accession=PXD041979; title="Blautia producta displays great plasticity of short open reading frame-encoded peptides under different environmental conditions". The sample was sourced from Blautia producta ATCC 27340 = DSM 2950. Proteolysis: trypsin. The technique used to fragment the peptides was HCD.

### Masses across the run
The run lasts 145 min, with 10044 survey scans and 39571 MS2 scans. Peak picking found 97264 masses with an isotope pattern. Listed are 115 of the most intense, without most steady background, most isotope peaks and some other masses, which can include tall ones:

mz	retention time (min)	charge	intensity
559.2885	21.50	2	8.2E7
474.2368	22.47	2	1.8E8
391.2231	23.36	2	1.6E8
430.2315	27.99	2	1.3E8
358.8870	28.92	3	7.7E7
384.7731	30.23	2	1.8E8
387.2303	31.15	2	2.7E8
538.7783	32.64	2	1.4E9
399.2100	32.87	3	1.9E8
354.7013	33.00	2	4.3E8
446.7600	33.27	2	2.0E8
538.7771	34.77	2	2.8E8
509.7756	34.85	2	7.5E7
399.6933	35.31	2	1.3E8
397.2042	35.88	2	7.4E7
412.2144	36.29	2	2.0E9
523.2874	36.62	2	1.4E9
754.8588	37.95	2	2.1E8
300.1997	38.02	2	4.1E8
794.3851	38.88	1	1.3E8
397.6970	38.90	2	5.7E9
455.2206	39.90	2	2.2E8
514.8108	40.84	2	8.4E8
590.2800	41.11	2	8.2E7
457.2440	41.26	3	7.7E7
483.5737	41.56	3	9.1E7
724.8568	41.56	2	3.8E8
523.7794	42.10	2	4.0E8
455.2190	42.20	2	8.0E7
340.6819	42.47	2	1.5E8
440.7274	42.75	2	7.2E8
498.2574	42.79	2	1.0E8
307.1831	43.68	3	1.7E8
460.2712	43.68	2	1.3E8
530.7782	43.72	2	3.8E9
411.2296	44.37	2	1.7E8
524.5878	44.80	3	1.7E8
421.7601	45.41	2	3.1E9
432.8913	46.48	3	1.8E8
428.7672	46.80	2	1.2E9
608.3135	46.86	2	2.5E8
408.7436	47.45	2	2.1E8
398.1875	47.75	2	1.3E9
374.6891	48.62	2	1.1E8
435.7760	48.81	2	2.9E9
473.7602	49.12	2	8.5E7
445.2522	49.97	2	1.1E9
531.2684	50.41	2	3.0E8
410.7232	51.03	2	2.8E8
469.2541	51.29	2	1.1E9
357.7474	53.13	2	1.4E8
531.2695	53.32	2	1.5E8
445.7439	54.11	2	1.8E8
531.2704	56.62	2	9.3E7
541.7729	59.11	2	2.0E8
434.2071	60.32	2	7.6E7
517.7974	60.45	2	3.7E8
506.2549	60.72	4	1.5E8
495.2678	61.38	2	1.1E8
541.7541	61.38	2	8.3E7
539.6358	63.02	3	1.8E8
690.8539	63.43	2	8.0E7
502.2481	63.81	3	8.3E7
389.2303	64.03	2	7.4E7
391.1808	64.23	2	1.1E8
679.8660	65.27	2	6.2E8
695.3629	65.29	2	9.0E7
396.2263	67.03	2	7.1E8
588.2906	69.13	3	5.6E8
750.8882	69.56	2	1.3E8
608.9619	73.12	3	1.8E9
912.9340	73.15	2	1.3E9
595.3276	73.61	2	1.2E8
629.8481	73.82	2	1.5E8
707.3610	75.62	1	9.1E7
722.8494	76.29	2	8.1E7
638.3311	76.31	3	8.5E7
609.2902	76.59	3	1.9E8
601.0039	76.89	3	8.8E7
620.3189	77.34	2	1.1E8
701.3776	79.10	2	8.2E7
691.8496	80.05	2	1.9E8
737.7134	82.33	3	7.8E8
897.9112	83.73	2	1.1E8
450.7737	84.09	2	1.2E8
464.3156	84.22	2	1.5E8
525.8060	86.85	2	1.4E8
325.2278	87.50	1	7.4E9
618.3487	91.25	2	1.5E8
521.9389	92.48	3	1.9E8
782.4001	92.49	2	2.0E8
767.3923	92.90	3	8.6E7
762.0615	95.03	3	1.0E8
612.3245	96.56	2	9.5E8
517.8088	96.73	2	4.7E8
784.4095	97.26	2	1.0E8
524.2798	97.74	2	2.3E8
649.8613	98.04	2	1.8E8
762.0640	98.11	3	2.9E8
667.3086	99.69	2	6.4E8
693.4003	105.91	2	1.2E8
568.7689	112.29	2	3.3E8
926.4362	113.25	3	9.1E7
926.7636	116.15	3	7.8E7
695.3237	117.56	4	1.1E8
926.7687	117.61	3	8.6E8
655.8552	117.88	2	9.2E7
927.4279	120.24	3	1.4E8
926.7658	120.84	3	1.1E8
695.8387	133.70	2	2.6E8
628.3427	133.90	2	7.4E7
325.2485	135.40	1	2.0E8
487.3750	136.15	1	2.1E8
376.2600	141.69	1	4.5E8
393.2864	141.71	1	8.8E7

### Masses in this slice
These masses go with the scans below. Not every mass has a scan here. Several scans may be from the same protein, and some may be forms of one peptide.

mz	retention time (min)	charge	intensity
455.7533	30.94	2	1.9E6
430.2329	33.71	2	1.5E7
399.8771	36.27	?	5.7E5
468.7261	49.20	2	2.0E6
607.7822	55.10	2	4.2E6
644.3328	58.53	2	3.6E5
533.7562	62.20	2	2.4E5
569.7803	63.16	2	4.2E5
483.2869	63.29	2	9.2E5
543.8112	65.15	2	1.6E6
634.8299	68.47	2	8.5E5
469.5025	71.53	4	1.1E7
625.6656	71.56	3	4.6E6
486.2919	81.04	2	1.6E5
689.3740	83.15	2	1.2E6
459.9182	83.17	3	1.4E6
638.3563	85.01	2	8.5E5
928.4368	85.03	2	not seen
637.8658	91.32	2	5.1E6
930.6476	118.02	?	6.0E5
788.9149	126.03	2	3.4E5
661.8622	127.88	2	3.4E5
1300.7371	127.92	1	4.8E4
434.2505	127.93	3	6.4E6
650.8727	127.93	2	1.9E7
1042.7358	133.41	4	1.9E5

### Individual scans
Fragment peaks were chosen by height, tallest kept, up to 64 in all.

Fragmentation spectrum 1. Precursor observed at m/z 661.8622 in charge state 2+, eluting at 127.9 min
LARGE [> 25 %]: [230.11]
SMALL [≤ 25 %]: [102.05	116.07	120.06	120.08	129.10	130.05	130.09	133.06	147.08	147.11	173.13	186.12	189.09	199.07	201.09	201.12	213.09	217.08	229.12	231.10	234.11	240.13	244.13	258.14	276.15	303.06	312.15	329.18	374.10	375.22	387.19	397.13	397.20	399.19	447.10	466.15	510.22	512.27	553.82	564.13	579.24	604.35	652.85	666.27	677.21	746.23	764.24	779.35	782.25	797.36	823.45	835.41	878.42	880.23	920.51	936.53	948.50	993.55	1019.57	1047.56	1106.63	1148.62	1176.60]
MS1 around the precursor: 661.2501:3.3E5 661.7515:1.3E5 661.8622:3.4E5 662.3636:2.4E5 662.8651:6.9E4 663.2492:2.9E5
Peak identities:
y1	147.11
y2	276.15
y3	375.22
y7	823.45
y8	936.53
y9	993.55
y10	1106.63
y10++	553.82
y11++	604.35
b2	217.08
b4	387.19
b8	835.41
b9	948.50
b10	1047.56
b11	1176.60
y1-H2O	129.10
y1-NH3	130.09
y2-H2O	258.14
b2-H2O	199.07
b3-H2O	312.15
a2	189.09
a9	920.51
a10	1019.57
a11	1148.62
precursor-H2O++	652.85
E immonium	102.05
Candidates, best first:
#1 DTLGILEAIVEK with a sodium ion in place of a proton (+21.982 Da) (unlocalised) (0.90)

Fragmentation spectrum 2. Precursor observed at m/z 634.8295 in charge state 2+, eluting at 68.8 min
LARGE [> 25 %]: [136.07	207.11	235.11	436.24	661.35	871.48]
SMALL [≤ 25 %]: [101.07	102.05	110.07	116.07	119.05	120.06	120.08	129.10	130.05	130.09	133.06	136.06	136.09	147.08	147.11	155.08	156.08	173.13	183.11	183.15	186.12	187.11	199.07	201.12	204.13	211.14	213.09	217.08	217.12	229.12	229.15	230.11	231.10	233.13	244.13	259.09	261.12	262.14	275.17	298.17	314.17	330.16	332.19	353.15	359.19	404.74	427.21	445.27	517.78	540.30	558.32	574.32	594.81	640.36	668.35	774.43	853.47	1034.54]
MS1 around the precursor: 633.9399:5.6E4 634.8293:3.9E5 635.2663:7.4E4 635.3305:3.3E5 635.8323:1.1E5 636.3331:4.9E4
Peak identities:
y1	147.11
y2	204.13
y3	275.17
y4	332.19
y5	445.27
y6	574.32
y7	661.35
y8	774.43
y9	871.48
y9++	436.24
y10	1034.54
y10++	517.78
b2	235.11
y1-H2O	129.10
y1-NH3	130.09
y2-H2O	186.12
y2-NH3	187.11
y9-H2O	853.47
a2	207.11
internal-IS-CO	173.13
internal-IS-H2O	183.11
internal-PI-CO	183.15
internal-SE-H2O	199.07
internal-IS	201.12
internal-PI	211.14
internal-SE	217.08
internal-YP-CO	233.13
internal-YP	261.12
internal-PIS	298.17
internal-ISE	330.16
internal-PISE	427.21
internal-PISEI	540.30
E immonium	102.05
Y immonium	136.07
Candidates, best first:
#1 AYYPISEIGAGK (0.99)

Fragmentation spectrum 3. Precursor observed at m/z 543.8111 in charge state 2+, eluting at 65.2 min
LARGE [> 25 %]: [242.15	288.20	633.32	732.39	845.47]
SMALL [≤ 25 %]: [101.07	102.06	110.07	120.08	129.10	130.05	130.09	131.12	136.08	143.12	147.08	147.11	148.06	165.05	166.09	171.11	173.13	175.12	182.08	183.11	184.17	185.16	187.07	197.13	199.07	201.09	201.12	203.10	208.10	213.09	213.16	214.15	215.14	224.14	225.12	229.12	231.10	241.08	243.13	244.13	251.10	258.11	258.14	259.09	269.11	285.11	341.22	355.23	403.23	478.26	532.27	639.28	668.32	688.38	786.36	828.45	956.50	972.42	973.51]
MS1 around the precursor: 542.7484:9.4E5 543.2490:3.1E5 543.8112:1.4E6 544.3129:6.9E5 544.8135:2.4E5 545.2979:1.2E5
Peak identities:
y1	175.12
y2	288.20
y3	403.23
y4	532.27
y5	633.32
y6	732.39
y7	845.47
b2	242.15
b3	355.23
y7-NH3	828.45
y8-NH3	956.50
y8-H2O++	478.26
b2-H2O	224.14
b2-NH3	225.12
a2	214.15
internal-VT-CO	173.13
internal-VT-H2O	183.11
internal-LV-CO	185.16
internal-VT	201.12
internal-TE-CO	203.10
internal-TE-H2O	213.09
internal-LV	213.16
internal-DI	229.12
internal-TE	231.10
internal-QLV	341.22
Q immonium	101.07
E immonium	102.06
Candidates, best first:
#1 IQLVTEDIR (0.99)

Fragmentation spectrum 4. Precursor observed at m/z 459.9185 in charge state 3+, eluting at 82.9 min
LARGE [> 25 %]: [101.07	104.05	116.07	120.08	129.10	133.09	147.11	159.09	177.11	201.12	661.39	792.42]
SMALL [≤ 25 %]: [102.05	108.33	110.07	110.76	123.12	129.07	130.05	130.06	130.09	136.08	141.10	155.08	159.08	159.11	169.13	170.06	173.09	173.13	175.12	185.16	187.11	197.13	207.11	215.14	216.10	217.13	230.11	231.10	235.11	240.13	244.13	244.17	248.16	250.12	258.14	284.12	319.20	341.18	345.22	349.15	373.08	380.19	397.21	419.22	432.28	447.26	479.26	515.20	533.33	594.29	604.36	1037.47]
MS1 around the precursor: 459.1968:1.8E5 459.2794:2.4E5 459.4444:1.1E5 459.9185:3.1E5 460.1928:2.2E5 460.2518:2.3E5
Peak identities:
y1	147.11
y2	248.16
y3	319.20
y4	432.28
y5	533.33
y6	604.36
y7	661.39
y8	792.42
b2	129.07
b3	216.10
y1-H2O	129.10
y1-NH3	130.09
y2-NH3++	116.07
a2	101.07
internal-GAT	230.11
internal-ASV-H2O	240.13
internal-ASV	258.14
M immonium	104.05
Candidates, best first:
#1 GASLASVMGATLATK (0.99)

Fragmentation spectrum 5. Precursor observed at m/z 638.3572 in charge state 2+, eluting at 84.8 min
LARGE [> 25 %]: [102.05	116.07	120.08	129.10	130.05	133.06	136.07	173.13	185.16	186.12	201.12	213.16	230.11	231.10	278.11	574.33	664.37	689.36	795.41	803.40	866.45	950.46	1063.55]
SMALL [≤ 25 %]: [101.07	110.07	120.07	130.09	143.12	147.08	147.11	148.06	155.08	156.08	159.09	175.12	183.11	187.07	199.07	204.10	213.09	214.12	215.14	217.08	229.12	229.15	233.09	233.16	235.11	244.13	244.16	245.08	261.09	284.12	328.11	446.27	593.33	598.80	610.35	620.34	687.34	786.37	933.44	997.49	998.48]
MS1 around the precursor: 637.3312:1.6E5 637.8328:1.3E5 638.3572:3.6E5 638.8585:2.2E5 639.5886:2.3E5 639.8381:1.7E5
Peak identities:
y1	175.12
y4	446.27
y6	574.33
y7	689.36
y8	803.40
y9	950.46
y10	1063.55
b2	213.16
y8-NH3	786.37
y9-NH3	933.44
a2	185.16
F immonium	120.08
Candidates, best first:
#1 VLLFNDGAITGR (0.99)

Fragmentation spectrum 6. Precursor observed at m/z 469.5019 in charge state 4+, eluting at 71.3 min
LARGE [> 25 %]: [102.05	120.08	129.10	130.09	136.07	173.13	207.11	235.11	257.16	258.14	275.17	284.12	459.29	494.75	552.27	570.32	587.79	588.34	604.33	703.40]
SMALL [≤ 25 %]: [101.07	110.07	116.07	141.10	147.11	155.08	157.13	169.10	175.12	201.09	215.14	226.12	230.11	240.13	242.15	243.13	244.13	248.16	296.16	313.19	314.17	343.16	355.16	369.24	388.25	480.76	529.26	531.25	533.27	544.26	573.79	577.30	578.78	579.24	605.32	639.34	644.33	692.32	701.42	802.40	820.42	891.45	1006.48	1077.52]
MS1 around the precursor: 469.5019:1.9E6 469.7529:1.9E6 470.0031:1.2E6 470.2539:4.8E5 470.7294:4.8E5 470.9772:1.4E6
Peak identities:
y1	147.11
y2	275.17
y3	388.25
y4	459.29
y5	588.34
y6	701.42
b2	244.13
b5	579.24
b7	820.42
b9++	494.75
b10++	552.27
b11++	587.79
b12++	644.33
y1-H2O	129.10
y1-NH3	130.09
y2-H2O	257.16
y2-NH3	258.14
y5-H2O	570.32
b2-H2O	226.12
b3-NH3	284.12
b7-H2O	802.40
b11-H2O++	578.78
internal-PA-CO	141.10
internal-PA	169.10
internal-EA	201.09
internal-LE-CO	215.14
internal-IQ	242.15
internal-LE	243.13
internal-ALE-H2O	296.16
internal-AIQ	313.19
internal-ALE	314.17
internal-PADA	355.16
Q immonium	101.07
E immonium	102.05
Y immonium	136.07
Candidates, best first:
#1 KDGYDKLPADALEAIQK (0.99)

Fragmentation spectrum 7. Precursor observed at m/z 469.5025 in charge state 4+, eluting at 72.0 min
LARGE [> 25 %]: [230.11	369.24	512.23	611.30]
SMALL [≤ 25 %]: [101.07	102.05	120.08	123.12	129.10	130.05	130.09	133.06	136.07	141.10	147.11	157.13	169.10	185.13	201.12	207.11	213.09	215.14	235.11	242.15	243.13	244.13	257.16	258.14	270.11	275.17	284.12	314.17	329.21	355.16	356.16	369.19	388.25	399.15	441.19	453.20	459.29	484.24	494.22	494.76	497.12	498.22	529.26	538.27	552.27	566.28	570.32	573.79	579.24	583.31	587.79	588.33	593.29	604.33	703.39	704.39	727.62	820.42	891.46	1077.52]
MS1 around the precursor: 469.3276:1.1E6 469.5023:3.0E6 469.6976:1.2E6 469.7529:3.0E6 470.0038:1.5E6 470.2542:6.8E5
The same precursor as scan 6. Shared peaks include that scan's b9++, b10++, b11++, y1, y2, y3, y4 and y5.
Peak identities:
y1	147.11
y2	275.17
y3	388.25
y4	459.29
y5	588.33
b2	244.13
b5	579.24
b7	820.42
b9++	494.76
b10++	552.27
b11++	587.79
y1-H2O	129.10
y1-NH3	130.09
y2-H2O	257.16
y2-NH3	258.14
y5-H2O	570.32
b3-NH3	284.12
internal-ALE	314.17
internal-PADA	355.16
Q immonium	101.07
E immonium	102.05
Y immonium	136.07
Candidates, best first:
#1 KDGYDKLPADALEAIQK (0.99)

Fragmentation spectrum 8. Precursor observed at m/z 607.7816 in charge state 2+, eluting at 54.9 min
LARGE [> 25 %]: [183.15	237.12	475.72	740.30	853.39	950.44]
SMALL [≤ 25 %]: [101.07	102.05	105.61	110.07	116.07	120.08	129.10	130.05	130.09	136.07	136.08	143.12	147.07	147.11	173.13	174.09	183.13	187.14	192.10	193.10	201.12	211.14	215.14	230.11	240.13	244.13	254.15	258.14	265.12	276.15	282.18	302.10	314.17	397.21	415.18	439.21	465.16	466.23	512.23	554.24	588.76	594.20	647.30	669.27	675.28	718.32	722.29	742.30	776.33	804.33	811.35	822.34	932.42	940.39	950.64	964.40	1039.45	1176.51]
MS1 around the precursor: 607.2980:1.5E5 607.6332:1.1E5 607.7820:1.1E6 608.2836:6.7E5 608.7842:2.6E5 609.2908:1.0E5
Peak identities:
y1	147.11
y2	276.15
y3	439.21
y4	554.24
y5	669.27
y6	740.30
y7	853.39
y8	950.44
y8++	475.72
b2	265.12
b7	776.33
y1-H2O	129.10
y1-NH3	130.09
y2-H2O	258.14
y6-H2O	722.29
y8-H2O	932.42
a2	237.12
internal-PL-CO	183.15
internal-PL	211.14
internal-PLA	282.18
internal-ADD	302.10
internal-LADD	415.18
internal-ADDY	465.16
internal-PLADD	512.23
E immonium	102.05
Y immonium	136.07
Candidates, best first:
#1 TYPLADDYEK (0.99)

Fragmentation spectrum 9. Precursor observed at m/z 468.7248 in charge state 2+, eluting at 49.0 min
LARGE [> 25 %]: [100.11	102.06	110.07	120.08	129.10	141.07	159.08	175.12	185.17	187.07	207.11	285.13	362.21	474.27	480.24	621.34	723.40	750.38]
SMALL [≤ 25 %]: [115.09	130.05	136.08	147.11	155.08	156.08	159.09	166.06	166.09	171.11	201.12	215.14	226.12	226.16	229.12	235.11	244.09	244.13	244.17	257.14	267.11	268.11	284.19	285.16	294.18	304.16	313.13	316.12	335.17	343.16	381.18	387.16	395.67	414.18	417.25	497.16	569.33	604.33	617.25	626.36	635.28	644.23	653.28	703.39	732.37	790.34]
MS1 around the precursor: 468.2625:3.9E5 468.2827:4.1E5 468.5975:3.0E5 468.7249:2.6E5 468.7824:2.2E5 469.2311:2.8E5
Peak identities:
y1	175.12
y2	304.16
y3	417.25
y4	474.27
y5	621.34
y6	750.38
b2	187.07
b3	316.12
y6-H2O	732.37
a2	159.08
E immonium	102.06
F immonium	120.08
Candidates, best first:
#1 GEEFGLER (0.99)

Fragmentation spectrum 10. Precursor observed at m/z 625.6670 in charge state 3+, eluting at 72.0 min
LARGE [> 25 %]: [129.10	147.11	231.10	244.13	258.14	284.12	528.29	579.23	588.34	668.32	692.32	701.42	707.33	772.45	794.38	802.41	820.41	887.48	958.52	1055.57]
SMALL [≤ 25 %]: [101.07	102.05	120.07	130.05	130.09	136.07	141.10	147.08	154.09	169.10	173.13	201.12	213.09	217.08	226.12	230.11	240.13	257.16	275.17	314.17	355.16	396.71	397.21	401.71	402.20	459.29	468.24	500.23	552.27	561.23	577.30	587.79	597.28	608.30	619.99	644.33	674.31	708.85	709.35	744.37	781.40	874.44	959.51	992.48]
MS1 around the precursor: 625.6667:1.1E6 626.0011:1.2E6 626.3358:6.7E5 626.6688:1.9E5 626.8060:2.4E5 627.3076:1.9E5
Same neutral mass as scan 6, at another charge. Shared peaks include scan 6's b10++, b11++, b12++, y1, y2, y4, y5 and y6.
Peak identities:
y1	147.11
y2	275.17
y4	459.29
y5	588.34
y6	701.42
y7	772.45
y8	887.48
y9	958.52
y10	1055.57
y10++	528.29
b2	244.13
b5	579.23
b6	707.33
b7	820.41
b10++	552.27
b11++	587.79
b12++	644.33
b13++	708.85
b14++	744.37
y1-H2O	129.10
y1-NH3	130.09
y2-H2O	257.16
y2-NH3	258.14
b2-H2O	226.12
b3-NH3	284.12
b5-H2O	561.23
b7-H2O	802.41
b7-H2O++	401.71
b7-NH3++	402.20
precursor-NH3+++	619.99
internal-PA-CO	141.10
internal-PA	169.10
internal-ALE	314.17
internal-PADA	355.16
internal-LPAD	397.21
internal-PADAL	468.24
internal-PADALE	597.28
Q immonium	101.07
E immonium	102.05
Y immonium	136.07
b13++ isotope	709.35
Candidates, best first:
#1 KDGYDKLPADALEAIQK (0.99)

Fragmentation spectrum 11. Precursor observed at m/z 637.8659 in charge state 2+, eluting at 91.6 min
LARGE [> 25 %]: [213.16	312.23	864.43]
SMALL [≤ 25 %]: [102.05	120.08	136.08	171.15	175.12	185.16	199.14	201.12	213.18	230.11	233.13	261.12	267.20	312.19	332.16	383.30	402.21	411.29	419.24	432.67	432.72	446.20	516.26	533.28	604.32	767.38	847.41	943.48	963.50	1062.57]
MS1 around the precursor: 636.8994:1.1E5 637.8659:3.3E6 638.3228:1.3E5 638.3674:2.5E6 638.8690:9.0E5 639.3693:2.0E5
Peak identities:
y1	175.12
y3	419.24
y4	533.28
y5	604.32
y6	767.38
y7	864.43
y7++	432.72
y8	963.50
y9	1062.57
b2	213.16
b3	312.23
b4	411.29
y3-NH3	402.21
y4-NH3	516.26
y7-NH3	847.41
a2	185.16
a4	383.30
internal-VV-CO	171.15
internal-VV	199.14
internal-PY-CO	233.13
internal-PY	261.12
internal-PYA	332.16
internal-PYAN	446.20
F immonium	120.08
Y immonium	136.08
Candidates, best first:
#1 LVVVPYANPFR (0.99)

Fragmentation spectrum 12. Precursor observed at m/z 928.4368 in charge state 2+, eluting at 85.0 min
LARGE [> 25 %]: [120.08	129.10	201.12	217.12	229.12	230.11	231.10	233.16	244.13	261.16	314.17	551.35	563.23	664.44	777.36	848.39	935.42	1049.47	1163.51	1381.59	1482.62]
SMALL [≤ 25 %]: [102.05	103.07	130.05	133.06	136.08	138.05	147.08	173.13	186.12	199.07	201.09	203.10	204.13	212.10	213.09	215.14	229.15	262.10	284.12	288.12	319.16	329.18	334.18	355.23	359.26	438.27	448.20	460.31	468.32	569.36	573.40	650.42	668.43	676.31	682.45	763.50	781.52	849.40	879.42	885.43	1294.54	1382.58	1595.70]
Peak identities:
y2	204.13
y3	319.16
y4	448.20
y5	563.23
y6	676.31
y7	777.36
y8	848.39
y9	935.42
y10	1049.47
y11	1163.51
y12	1294.54
y13	1381.59
y14	1482.62
y15	1595.70
b2	261.16
y1-H2O	129.10
y2-H2O	186.12
a2	233.16
E immonium	102.05
F immonium	120.08
Candidates, best first:
#1 FLLTSMNNSATLDEDGK (0.99)

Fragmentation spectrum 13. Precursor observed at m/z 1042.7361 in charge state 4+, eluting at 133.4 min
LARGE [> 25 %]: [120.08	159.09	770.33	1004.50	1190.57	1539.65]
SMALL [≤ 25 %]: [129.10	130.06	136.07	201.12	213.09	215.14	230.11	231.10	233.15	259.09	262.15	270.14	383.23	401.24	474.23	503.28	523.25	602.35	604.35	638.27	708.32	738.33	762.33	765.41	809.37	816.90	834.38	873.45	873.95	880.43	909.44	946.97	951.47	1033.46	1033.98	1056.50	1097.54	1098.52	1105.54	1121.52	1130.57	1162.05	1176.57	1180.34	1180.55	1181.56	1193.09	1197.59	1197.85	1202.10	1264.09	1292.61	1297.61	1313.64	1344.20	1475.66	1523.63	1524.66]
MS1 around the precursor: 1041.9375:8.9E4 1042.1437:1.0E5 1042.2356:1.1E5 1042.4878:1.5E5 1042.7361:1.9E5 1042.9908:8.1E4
Peak identities:
y4	503.28
y5	602.35
y6	765.41
y7	880.43
y8	951.47
y10	1180.55
y13	1539.65
y13++	770.33
b5	604.35
b14++	816.90
b15++	873.45
b16++	946.97
b17++	1004.50
b18++	1097.54
b19++	1162.05
b20++	1190.57
b21++	1264.09
b22++	1313.64
y1-H2O	129.10
y13-CH4SO	1475.66
y13-CH4SO++	738.33
b4-NH3++	230.11
b20-H2O++	1181.56
internal-PD	213.09
F immonium	120.08
Y immonium	136.07
W immonium	159.09
b15++ isotope	873.95
Candidates, best first:
#1 KAEFKPWGPFSDIEIFDWEGFVPDM(+15.99)NDADYVDQLK at M+3 (0.90)

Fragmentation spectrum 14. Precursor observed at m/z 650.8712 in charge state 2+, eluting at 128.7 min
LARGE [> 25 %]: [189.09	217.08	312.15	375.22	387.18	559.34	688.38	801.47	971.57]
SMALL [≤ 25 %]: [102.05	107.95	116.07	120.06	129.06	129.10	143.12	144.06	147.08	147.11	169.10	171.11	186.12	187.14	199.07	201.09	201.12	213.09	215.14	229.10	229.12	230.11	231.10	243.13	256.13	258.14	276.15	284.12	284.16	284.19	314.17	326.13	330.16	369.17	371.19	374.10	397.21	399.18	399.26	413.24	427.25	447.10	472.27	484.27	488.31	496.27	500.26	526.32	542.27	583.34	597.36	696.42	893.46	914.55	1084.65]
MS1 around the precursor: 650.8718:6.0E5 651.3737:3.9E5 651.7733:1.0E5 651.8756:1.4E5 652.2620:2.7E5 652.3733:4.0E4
Compared with scan 1, the neutral mass is about 21.98 Da lighter. Recurring here: that scan's b2, b4, y1, y2 and y3. Moved by the same mass: that scan's y7 to 801.47, y8 to 914.55, y9 to 971.57, y10 to 1084.65.
Peak identities:
y1	147.11
y2	276.15
y3	375.22
y4	488.31
y5	559.34
y6	688.38
y7	801.47
y8	914.55
y9	971.57
y10	1084.65
b2	217.08
b3	330.16
b4	387.18
b5	500.26
y1-H2O	129.10
y2-H2O	258.14
b2-H2O	199.07
b3-H2O	312.15
b4-H2O	369.17
a2	189.09
a5	472.27
internal-LG-CO	143.12
internal-LG	171.11
internal-TL-CO	187.14
internal-EA	201.09
internal-VE-CO	201.12
internal-TL	215.14
internal-VE	229.12
internal-LE	243.13
internal-LGI	284.19
internal-LEA	314.17
internal-GILE	413.24
internal-ILEA	427.25
E immonium	102.05
Candidates, best first:
#1 DTLGILEAIVEK (0.99)

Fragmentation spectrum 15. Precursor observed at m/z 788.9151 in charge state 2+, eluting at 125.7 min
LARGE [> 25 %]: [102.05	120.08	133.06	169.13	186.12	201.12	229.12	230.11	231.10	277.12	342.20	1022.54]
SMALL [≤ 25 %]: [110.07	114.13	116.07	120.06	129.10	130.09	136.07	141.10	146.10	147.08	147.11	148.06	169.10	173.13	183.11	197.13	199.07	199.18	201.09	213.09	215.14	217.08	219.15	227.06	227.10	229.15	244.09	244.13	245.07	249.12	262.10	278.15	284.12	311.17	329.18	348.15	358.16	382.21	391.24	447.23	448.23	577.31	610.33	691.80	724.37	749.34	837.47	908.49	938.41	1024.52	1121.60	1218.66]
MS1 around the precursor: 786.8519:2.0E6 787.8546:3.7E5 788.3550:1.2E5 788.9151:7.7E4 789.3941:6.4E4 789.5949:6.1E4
Peak identities:
y1	147.11
y2	278.15
y3	391.24
y4	577.31
y5	724.37
y6	837.47
y7	908.49
y8	1022.54
y9	1121.60
y10	1218.66
b2	229.12
b3	358.16
y1-H2O	129.10
y1-NH3	130.09
a2	201.12
internal-PVN	311.17
internal-PVNA	382.21
E immonium	102.05
F immonium	120.08
Candidates, best first:
#1 IDEPVNAIFWIMK at M+1 (0.99)

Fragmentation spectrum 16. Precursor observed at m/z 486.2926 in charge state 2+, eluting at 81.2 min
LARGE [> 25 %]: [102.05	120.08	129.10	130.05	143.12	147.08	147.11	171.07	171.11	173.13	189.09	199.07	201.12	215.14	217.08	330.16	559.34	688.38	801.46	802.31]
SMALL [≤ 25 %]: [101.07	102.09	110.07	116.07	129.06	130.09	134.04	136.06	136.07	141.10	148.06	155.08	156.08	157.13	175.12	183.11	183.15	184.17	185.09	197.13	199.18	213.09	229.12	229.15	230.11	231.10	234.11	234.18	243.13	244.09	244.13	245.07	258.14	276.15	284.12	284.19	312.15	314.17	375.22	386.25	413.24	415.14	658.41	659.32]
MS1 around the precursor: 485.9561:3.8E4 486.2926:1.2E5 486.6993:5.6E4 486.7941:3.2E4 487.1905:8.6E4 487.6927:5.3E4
Compared with scan 14, the neutral mass is about 329.16 Da lighter. Shared peaks include scan 14's y1, y2, y3, y5, y6 and y7. Moved by the same mass: that scan's b5 to 171.11 (b2 here).
Peak identities:
y1	147.11
y2	276.15
y3	375.22
y5	559.34
y6	688.38
y7	801.46
b2	171.11
b3	284.19
b4	413.24
y1-H2O	129.10
y1-NH3	130.09
y2-H2O	258.14
a2	143.12
internal-LEA	314.17
E immonium	102.05
Candidates, best first:
#1 GILEAIVEK (0.99)

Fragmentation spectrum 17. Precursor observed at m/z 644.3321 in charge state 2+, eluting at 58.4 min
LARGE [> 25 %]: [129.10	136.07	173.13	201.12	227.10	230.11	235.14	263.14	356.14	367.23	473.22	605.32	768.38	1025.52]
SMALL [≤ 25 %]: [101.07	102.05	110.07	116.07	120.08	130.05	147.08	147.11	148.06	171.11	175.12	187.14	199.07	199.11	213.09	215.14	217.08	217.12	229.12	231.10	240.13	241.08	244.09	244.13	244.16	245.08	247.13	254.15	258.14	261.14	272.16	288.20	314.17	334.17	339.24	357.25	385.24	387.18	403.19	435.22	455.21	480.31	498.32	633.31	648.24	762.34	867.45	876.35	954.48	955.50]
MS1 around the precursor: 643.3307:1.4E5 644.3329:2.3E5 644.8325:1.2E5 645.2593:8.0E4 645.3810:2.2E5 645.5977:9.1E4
Peak identities:
y1	147.11
y5	435.22
y7	605.32
y8	768.38
y9	867.45
y10	954.48
y11	1025.52
b2	263.14
b3	334.17
y1-H2O	129.10
b4-H2O	403.19
a2	235.14
internal-VAS-H2O	240.13
internal-VAS	258.14
Y immonium	136.07
Candidates, best first:
#1 YVASVYGLSGSGK (0.99)

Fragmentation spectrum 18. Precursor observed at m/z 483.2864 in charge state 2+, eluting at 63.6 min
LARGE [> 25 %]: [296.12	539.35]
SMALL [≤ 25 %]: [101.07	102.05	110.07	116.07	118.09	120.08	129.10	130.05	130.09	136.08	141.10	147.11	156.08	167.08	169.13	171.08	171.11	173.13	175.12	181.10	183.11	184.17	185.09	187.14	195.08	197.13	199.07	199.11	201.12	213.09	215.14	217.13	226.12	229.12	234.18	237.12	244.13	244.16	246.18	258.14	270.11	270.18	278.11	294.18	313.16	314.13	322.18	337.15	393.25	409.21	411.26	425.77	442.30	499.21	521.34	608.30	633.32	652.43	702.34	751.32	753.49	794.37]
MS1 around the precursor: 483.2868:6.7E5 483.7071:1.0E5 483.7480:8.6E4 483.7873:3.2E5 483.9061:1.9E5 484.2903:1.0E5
Peak identities:
y1	147.11
y2	246.18
y4	442.30
y5	539.35
y5++	270.18
y6	652.43
y7	753.49
y8++	425.77
b2	213.09
b3	314.13
y1-H2O	129.10
y1-NH3	130.09
b2-H2O	195.08
b3-H2O	296.12
b4-H2O	409.21
a2	185.09
internal-PV-CO	169.13
internal-PT-CO	171.11
internal-PT-H2O	181.10
internal-TI-CO	187.14
internal-PV	197.13
internal-PT	199.11
internal-TI	215.14
internal-PPV	294.18
internal-PPVV	393.25
Candidates, best first:
#1 DPTIPPVVK (0.99)

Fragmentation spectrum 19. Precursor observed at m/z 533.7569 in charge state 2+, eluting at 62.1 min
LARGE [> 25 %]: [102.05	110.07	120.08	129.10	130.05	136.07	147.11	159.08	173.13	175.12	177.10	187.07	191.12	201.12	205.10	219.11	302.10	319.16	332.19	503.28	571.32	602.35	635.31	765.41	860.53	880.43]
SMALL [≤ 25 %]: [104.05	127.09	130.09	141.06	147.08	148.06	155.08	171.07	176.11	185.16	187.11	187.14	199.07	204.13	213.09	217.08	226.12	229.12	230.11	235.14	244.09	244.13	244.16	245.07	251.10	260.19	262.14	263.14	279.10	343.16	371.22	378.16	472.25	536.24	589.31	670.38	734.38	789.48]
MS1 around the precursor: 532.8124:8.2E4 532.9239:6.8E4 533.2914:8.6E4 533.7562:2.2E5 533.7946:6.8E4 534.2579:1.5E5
Peak identities:
y1	147.11
y2	260.19
y4	503.28
y5	602.35
y6	765.41
y7	880.43
b2	187.07
b3	302.10
y1-H2O	129.10
y1-NH3	130.09
y3-NH3	371.22
a2	159.08
internal-VDQ	343.16
internal-DYV	378.16
Y immonium	136.07
Candidates, best first:
#1 DADYVDQLK (0.99)

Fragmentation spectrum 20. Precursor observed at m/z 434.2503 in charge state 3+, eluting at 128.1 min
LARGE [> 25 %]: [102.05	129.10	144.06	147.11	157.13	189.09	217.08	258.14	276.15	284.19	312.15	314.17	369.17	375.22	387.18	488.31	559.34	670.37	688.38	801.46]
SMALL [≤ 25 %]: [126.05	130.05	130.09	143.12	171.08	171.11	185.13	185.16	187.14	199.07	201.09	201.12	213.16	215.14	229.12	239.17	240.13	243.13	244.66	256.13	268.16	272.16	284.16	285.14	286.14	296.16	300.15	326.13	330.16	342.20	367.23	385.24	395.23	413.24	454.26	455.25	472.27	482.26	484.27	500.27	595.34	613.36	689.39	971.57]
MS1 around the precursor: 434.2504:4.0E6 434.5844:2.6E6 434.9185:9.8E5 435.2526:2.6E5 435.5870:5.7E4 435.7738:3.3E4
Same neutral mass as scan 14, at another charge. The peaks in common include scan 14's y1, y2, y3, y4, y5, y6, y7 and y9.
Peak identities:
y1	147.11
y2	276.15
y3	375.22
y4	488.31
y4++	244.66
y5	559.34
y6	688.38
y7	801.46
y9	971.57
b2	217.08
b3	330.16
b4	387.18
b5	500.27
b6	613.36
y1-H2O	129.10
y1-NH3	130.09
y2-H2O	258.14
y6-H2O	670.37
b2-H2O	199.07
b3-H2O	312.15
b4-H2O	369.17
b5-H2O	482.26
b6-H2O	595.34
a2	189.09
a5	472.27
internal-LG-CO	143.12
internal-AI-CO	157.13
internal-LG	171.11
internal-AI	185.13
internal-IV-CO	185.16
internal-TL-CO	187.14
internal-EA	201.09
internal-VE-CO	201.12
internal-IV	213.16
internal-TL	215.14
internal-VE	229.12
internal-LE	243.13
internal-TLG	272.16
internal-LGI	284.19
internal-LEA-H2O	296.16
internal-LEA	314.17
internal-IVE	342.20
internal-TLGI	385.24
internal-GILE	413.24
E immonium	102.05
Candidates, best first:
#1 DTLGILEAIVEK (0.99)

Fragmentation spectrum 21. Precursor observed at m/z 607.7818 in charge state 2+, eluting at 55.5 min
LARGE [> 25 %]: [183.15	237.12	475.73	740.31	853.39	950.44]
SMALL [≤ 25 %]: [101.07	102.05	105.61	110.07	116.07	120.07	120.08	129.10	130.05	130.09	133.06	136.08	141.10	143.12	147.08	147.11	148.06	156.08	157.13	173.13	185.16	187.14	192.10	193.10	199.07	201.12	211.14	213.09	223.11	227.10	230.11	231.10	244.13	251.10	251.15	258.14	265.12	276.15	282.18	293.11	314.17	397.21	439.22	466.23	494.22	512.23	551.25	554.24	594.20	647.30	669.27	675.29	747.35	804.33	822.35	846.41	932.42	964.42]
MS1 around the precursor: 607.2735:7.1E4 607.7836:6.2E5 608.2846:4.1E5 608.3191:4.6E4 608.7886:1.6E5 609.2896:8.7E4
Same precursor as scan 8. Shared peaks include scan 8's y2, y3, y4, y5, y6, y7, y8 and y8++.
Peak identities:
y1	147.11
y2	276.15
y3	439.22
y4	554.24
y5	669.27
y6	740.31
y7	853.39
y8	950.44
y8++	475.73
b2	265.12
y1-H2O	129.10
y1-NH3	130.09
y2-H2O	258.14
a2	237.12
internal-PL-CO	183.15
internal-PL	211.14
internal-PLA	282.18
internal-YE	293.11
internal-PLAD	397.21
internal-PLADD	512.23
internal-PLADDY	675.29
E immonium	102.05
Y immonium	136.08
Candidates, best first:
#1 TYPLADDYEK (0.99)

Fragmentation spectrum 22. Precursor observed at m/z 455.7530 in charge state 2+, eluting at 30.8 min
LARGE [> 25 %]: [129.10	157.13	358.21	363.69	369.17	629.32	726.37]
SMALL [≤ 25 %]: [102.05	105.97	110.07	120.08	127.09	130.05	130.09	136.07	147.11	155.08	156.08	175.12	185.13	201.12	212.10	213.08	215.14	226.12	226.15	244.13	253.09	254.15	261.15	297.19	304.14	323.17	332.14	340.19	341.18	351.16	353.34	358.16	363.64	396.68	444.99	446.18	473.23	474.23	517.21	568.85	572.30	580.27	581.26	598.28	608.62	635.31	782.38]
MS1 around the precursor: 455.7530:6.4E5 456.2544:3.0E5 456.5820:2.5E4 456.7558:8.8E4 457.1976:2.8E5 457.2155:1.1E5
Peak identities:
y1	147.11
y2	261.15
y3	358.21
y4	473.23
y5	572.30
y6	629.32
y7	726.37
y7++	363.69
b2	185.13
y1-H2O	129.10
y1-NH3	130.09
y2-NH3	244.13
y3-H2O	340.19
y3-NH3	341.18
a2	157.13
internal-PG-CO	127.09
internal-PG	155.08
internal-PN	212.10
internal-DP	213.08
internal-APG	226.12
internal-PGV	254.15
internal-PGVD	369.17
internal-PGVDPN	580.27
Candidates, best first:
#1 LAPGVDPNK (0.99)

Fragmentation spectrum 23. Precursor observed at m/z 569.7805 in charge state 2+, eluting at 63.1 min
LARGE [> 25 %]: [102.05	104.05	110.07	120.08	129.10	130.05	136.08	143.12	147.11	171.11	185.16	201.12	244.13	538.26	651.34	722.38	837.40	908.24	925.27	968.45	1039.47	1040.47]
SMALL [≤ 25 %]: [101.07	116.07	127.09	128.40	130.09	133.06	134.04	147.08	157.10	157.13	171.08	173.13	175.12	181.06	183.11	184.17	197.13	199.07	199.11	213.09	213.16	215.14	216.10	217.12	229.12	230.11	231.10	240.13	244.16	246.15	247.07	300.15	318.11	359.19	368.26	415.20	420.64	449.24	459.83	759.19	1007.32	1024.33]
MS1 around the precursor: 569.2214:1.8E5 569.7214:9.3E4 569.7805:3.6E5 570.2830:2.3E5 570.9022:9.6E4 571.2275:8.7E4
Peak identities:
y1	175.12
y2	246.15
y4	538.26
y5	651.34
y6	722.38
y7	837.40
y8	968.45
b2	171.11
a2	143.12
internal-DAI	300.15
internal-AMD	318.11
E immonium	102.05
M immonium	104.05
Y immonium	136.08
Candidates, best first:
#1 VAMDAIYEAR (0.99)

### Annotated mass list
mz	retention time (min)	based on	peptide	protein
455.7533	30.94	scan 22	LAPGVDPNK	phosphoenolpyruvate carboxykinase (ATP) (A0ABX6J4J0)
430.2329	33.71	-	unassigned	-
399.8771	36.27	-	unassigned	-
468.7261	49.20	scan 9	GEEFGLER	phosphoenolpyruvate carboxykinase (ATP) (A0ABX6J4J0)
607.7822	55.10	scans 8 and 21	TYPLADDYEK	phosphoenolpyruvate carboxykinase (ATP) (A0ABX6J4J0)
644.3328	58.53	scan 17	YVASVYGLSGSGK	phosphoenolpyruvate carboxykinase (ATP) (A0ABX6J4J0)
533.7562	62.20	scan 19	DADYVDQLK	phosphoenolpyruvate carboxykinase (ATP) (A0ABX6J4J0)
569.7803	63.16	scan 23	VAMDAIYEAR	phosphoenolpyruvate carboxykinase (ATP) (A0ABX6J4J0)
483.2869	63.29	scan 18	DPTIPPVVK	phosphoenolpyruvate carboxykinase (ATP) (A0ABX6J4J0)
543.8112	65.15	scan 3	IQLVTEDIR	phosphoenolpyruvate carboxykinase (ATP) (A0ABX6J4J0)
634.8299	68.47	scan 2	AYYPISEIGAGK	phosphoenolpyruvate carboxykinase (ATP) (A0ABX6J4J0)
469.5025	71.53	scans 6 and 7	KDGYDKLPADALEAIQK	phosphoenolpyruvate carboxykinase (ATP) (A0ABX6J4J0)
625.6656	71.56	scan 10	KDGYDKLPADALEAIQK	phosphoenolpyruvate carboxykinase (ATP) (A0ABX6J4J0)
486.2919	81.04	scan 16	GILEAIVEK	phosphoenolpyruvate carboxykinase (ATP) (A0ABX6J4J0)
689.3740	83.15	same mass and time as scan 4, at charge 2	GASLASVMGATLATK	phosphoenolpyruvate carboxykinase (ATP) (A0ABX6J4J0)
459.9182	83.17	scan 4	GASLASVMGATLATK	phosphoenolpyruvate carboxykinase (ATP) (A0ABX6J4J0)
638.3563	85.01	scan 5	VLLFNDGAITGR	phosphoenolpyruvate carboxykinase (ATP) (A0ABX6J4J0)
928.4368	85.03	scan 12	FLLTSMNNSATLDEDGK	phosphoenolpyruvate carboxykinase (ATP) (A0ABX6J4J0)
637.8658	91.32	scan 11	LVVVPYANPFR	phosphoenolpyruvate carboxykinase (ATP) (A0ABX6J4J0)
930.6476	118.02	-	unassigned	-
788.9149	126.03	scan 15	IDEPVNAIFWIMK at M+1	phosphoenolpyruvate carboxykinase (ATP) (A0ABX6J4J0)
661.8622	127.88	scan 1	DTLGILEAIVEK and a sodium ion in place of a proton (+21.982 Da), position not fixed by the fragments	phosphoenolpyruvate carboxykinase (ATP) (A0ABX6J4J0)
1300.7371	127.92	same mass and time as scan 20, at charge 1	DTLGILEAIVEK	phosphoenolpyruvate carboxykinase (ATP) (A0ABX6J4J0)
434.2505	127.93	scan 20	DTLGILEAIVEK	phosphoenolpyruvate carboxykinase (ATP) (A0ABX6J4J0)
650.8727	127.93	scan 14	DTLGILEAIVEK	phosphoenolpyruvate carboxykinase (ATP) (A0ABX6J4J0)
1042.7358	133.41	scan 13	KAEFKPWGPFSDIEIFDWEGFVPDM(+15.99)NDADYVDQLK at M+3	phosphoenolpyruvate carboxykinase (ATP) (A0ABX6J4J0)

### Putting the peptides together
- Scans 1, 2, 3, 4, 5, 6, 7, 8, 9, 10, 11, 12, 13, 14, 15, 16, 17, 18, 19, 20, 21, 22 and 23: 18 peptides of phosphoenolpyruvate carboxykinase (ATP) (GXM18_05225, A0ABX6J4J0). These scans cover residues 5-16, 64-71, 75-86, 107-116, 264-276, 330-355, 375-396, 399-413, 420-449, 478-524 and 541-557 of its 563 residues.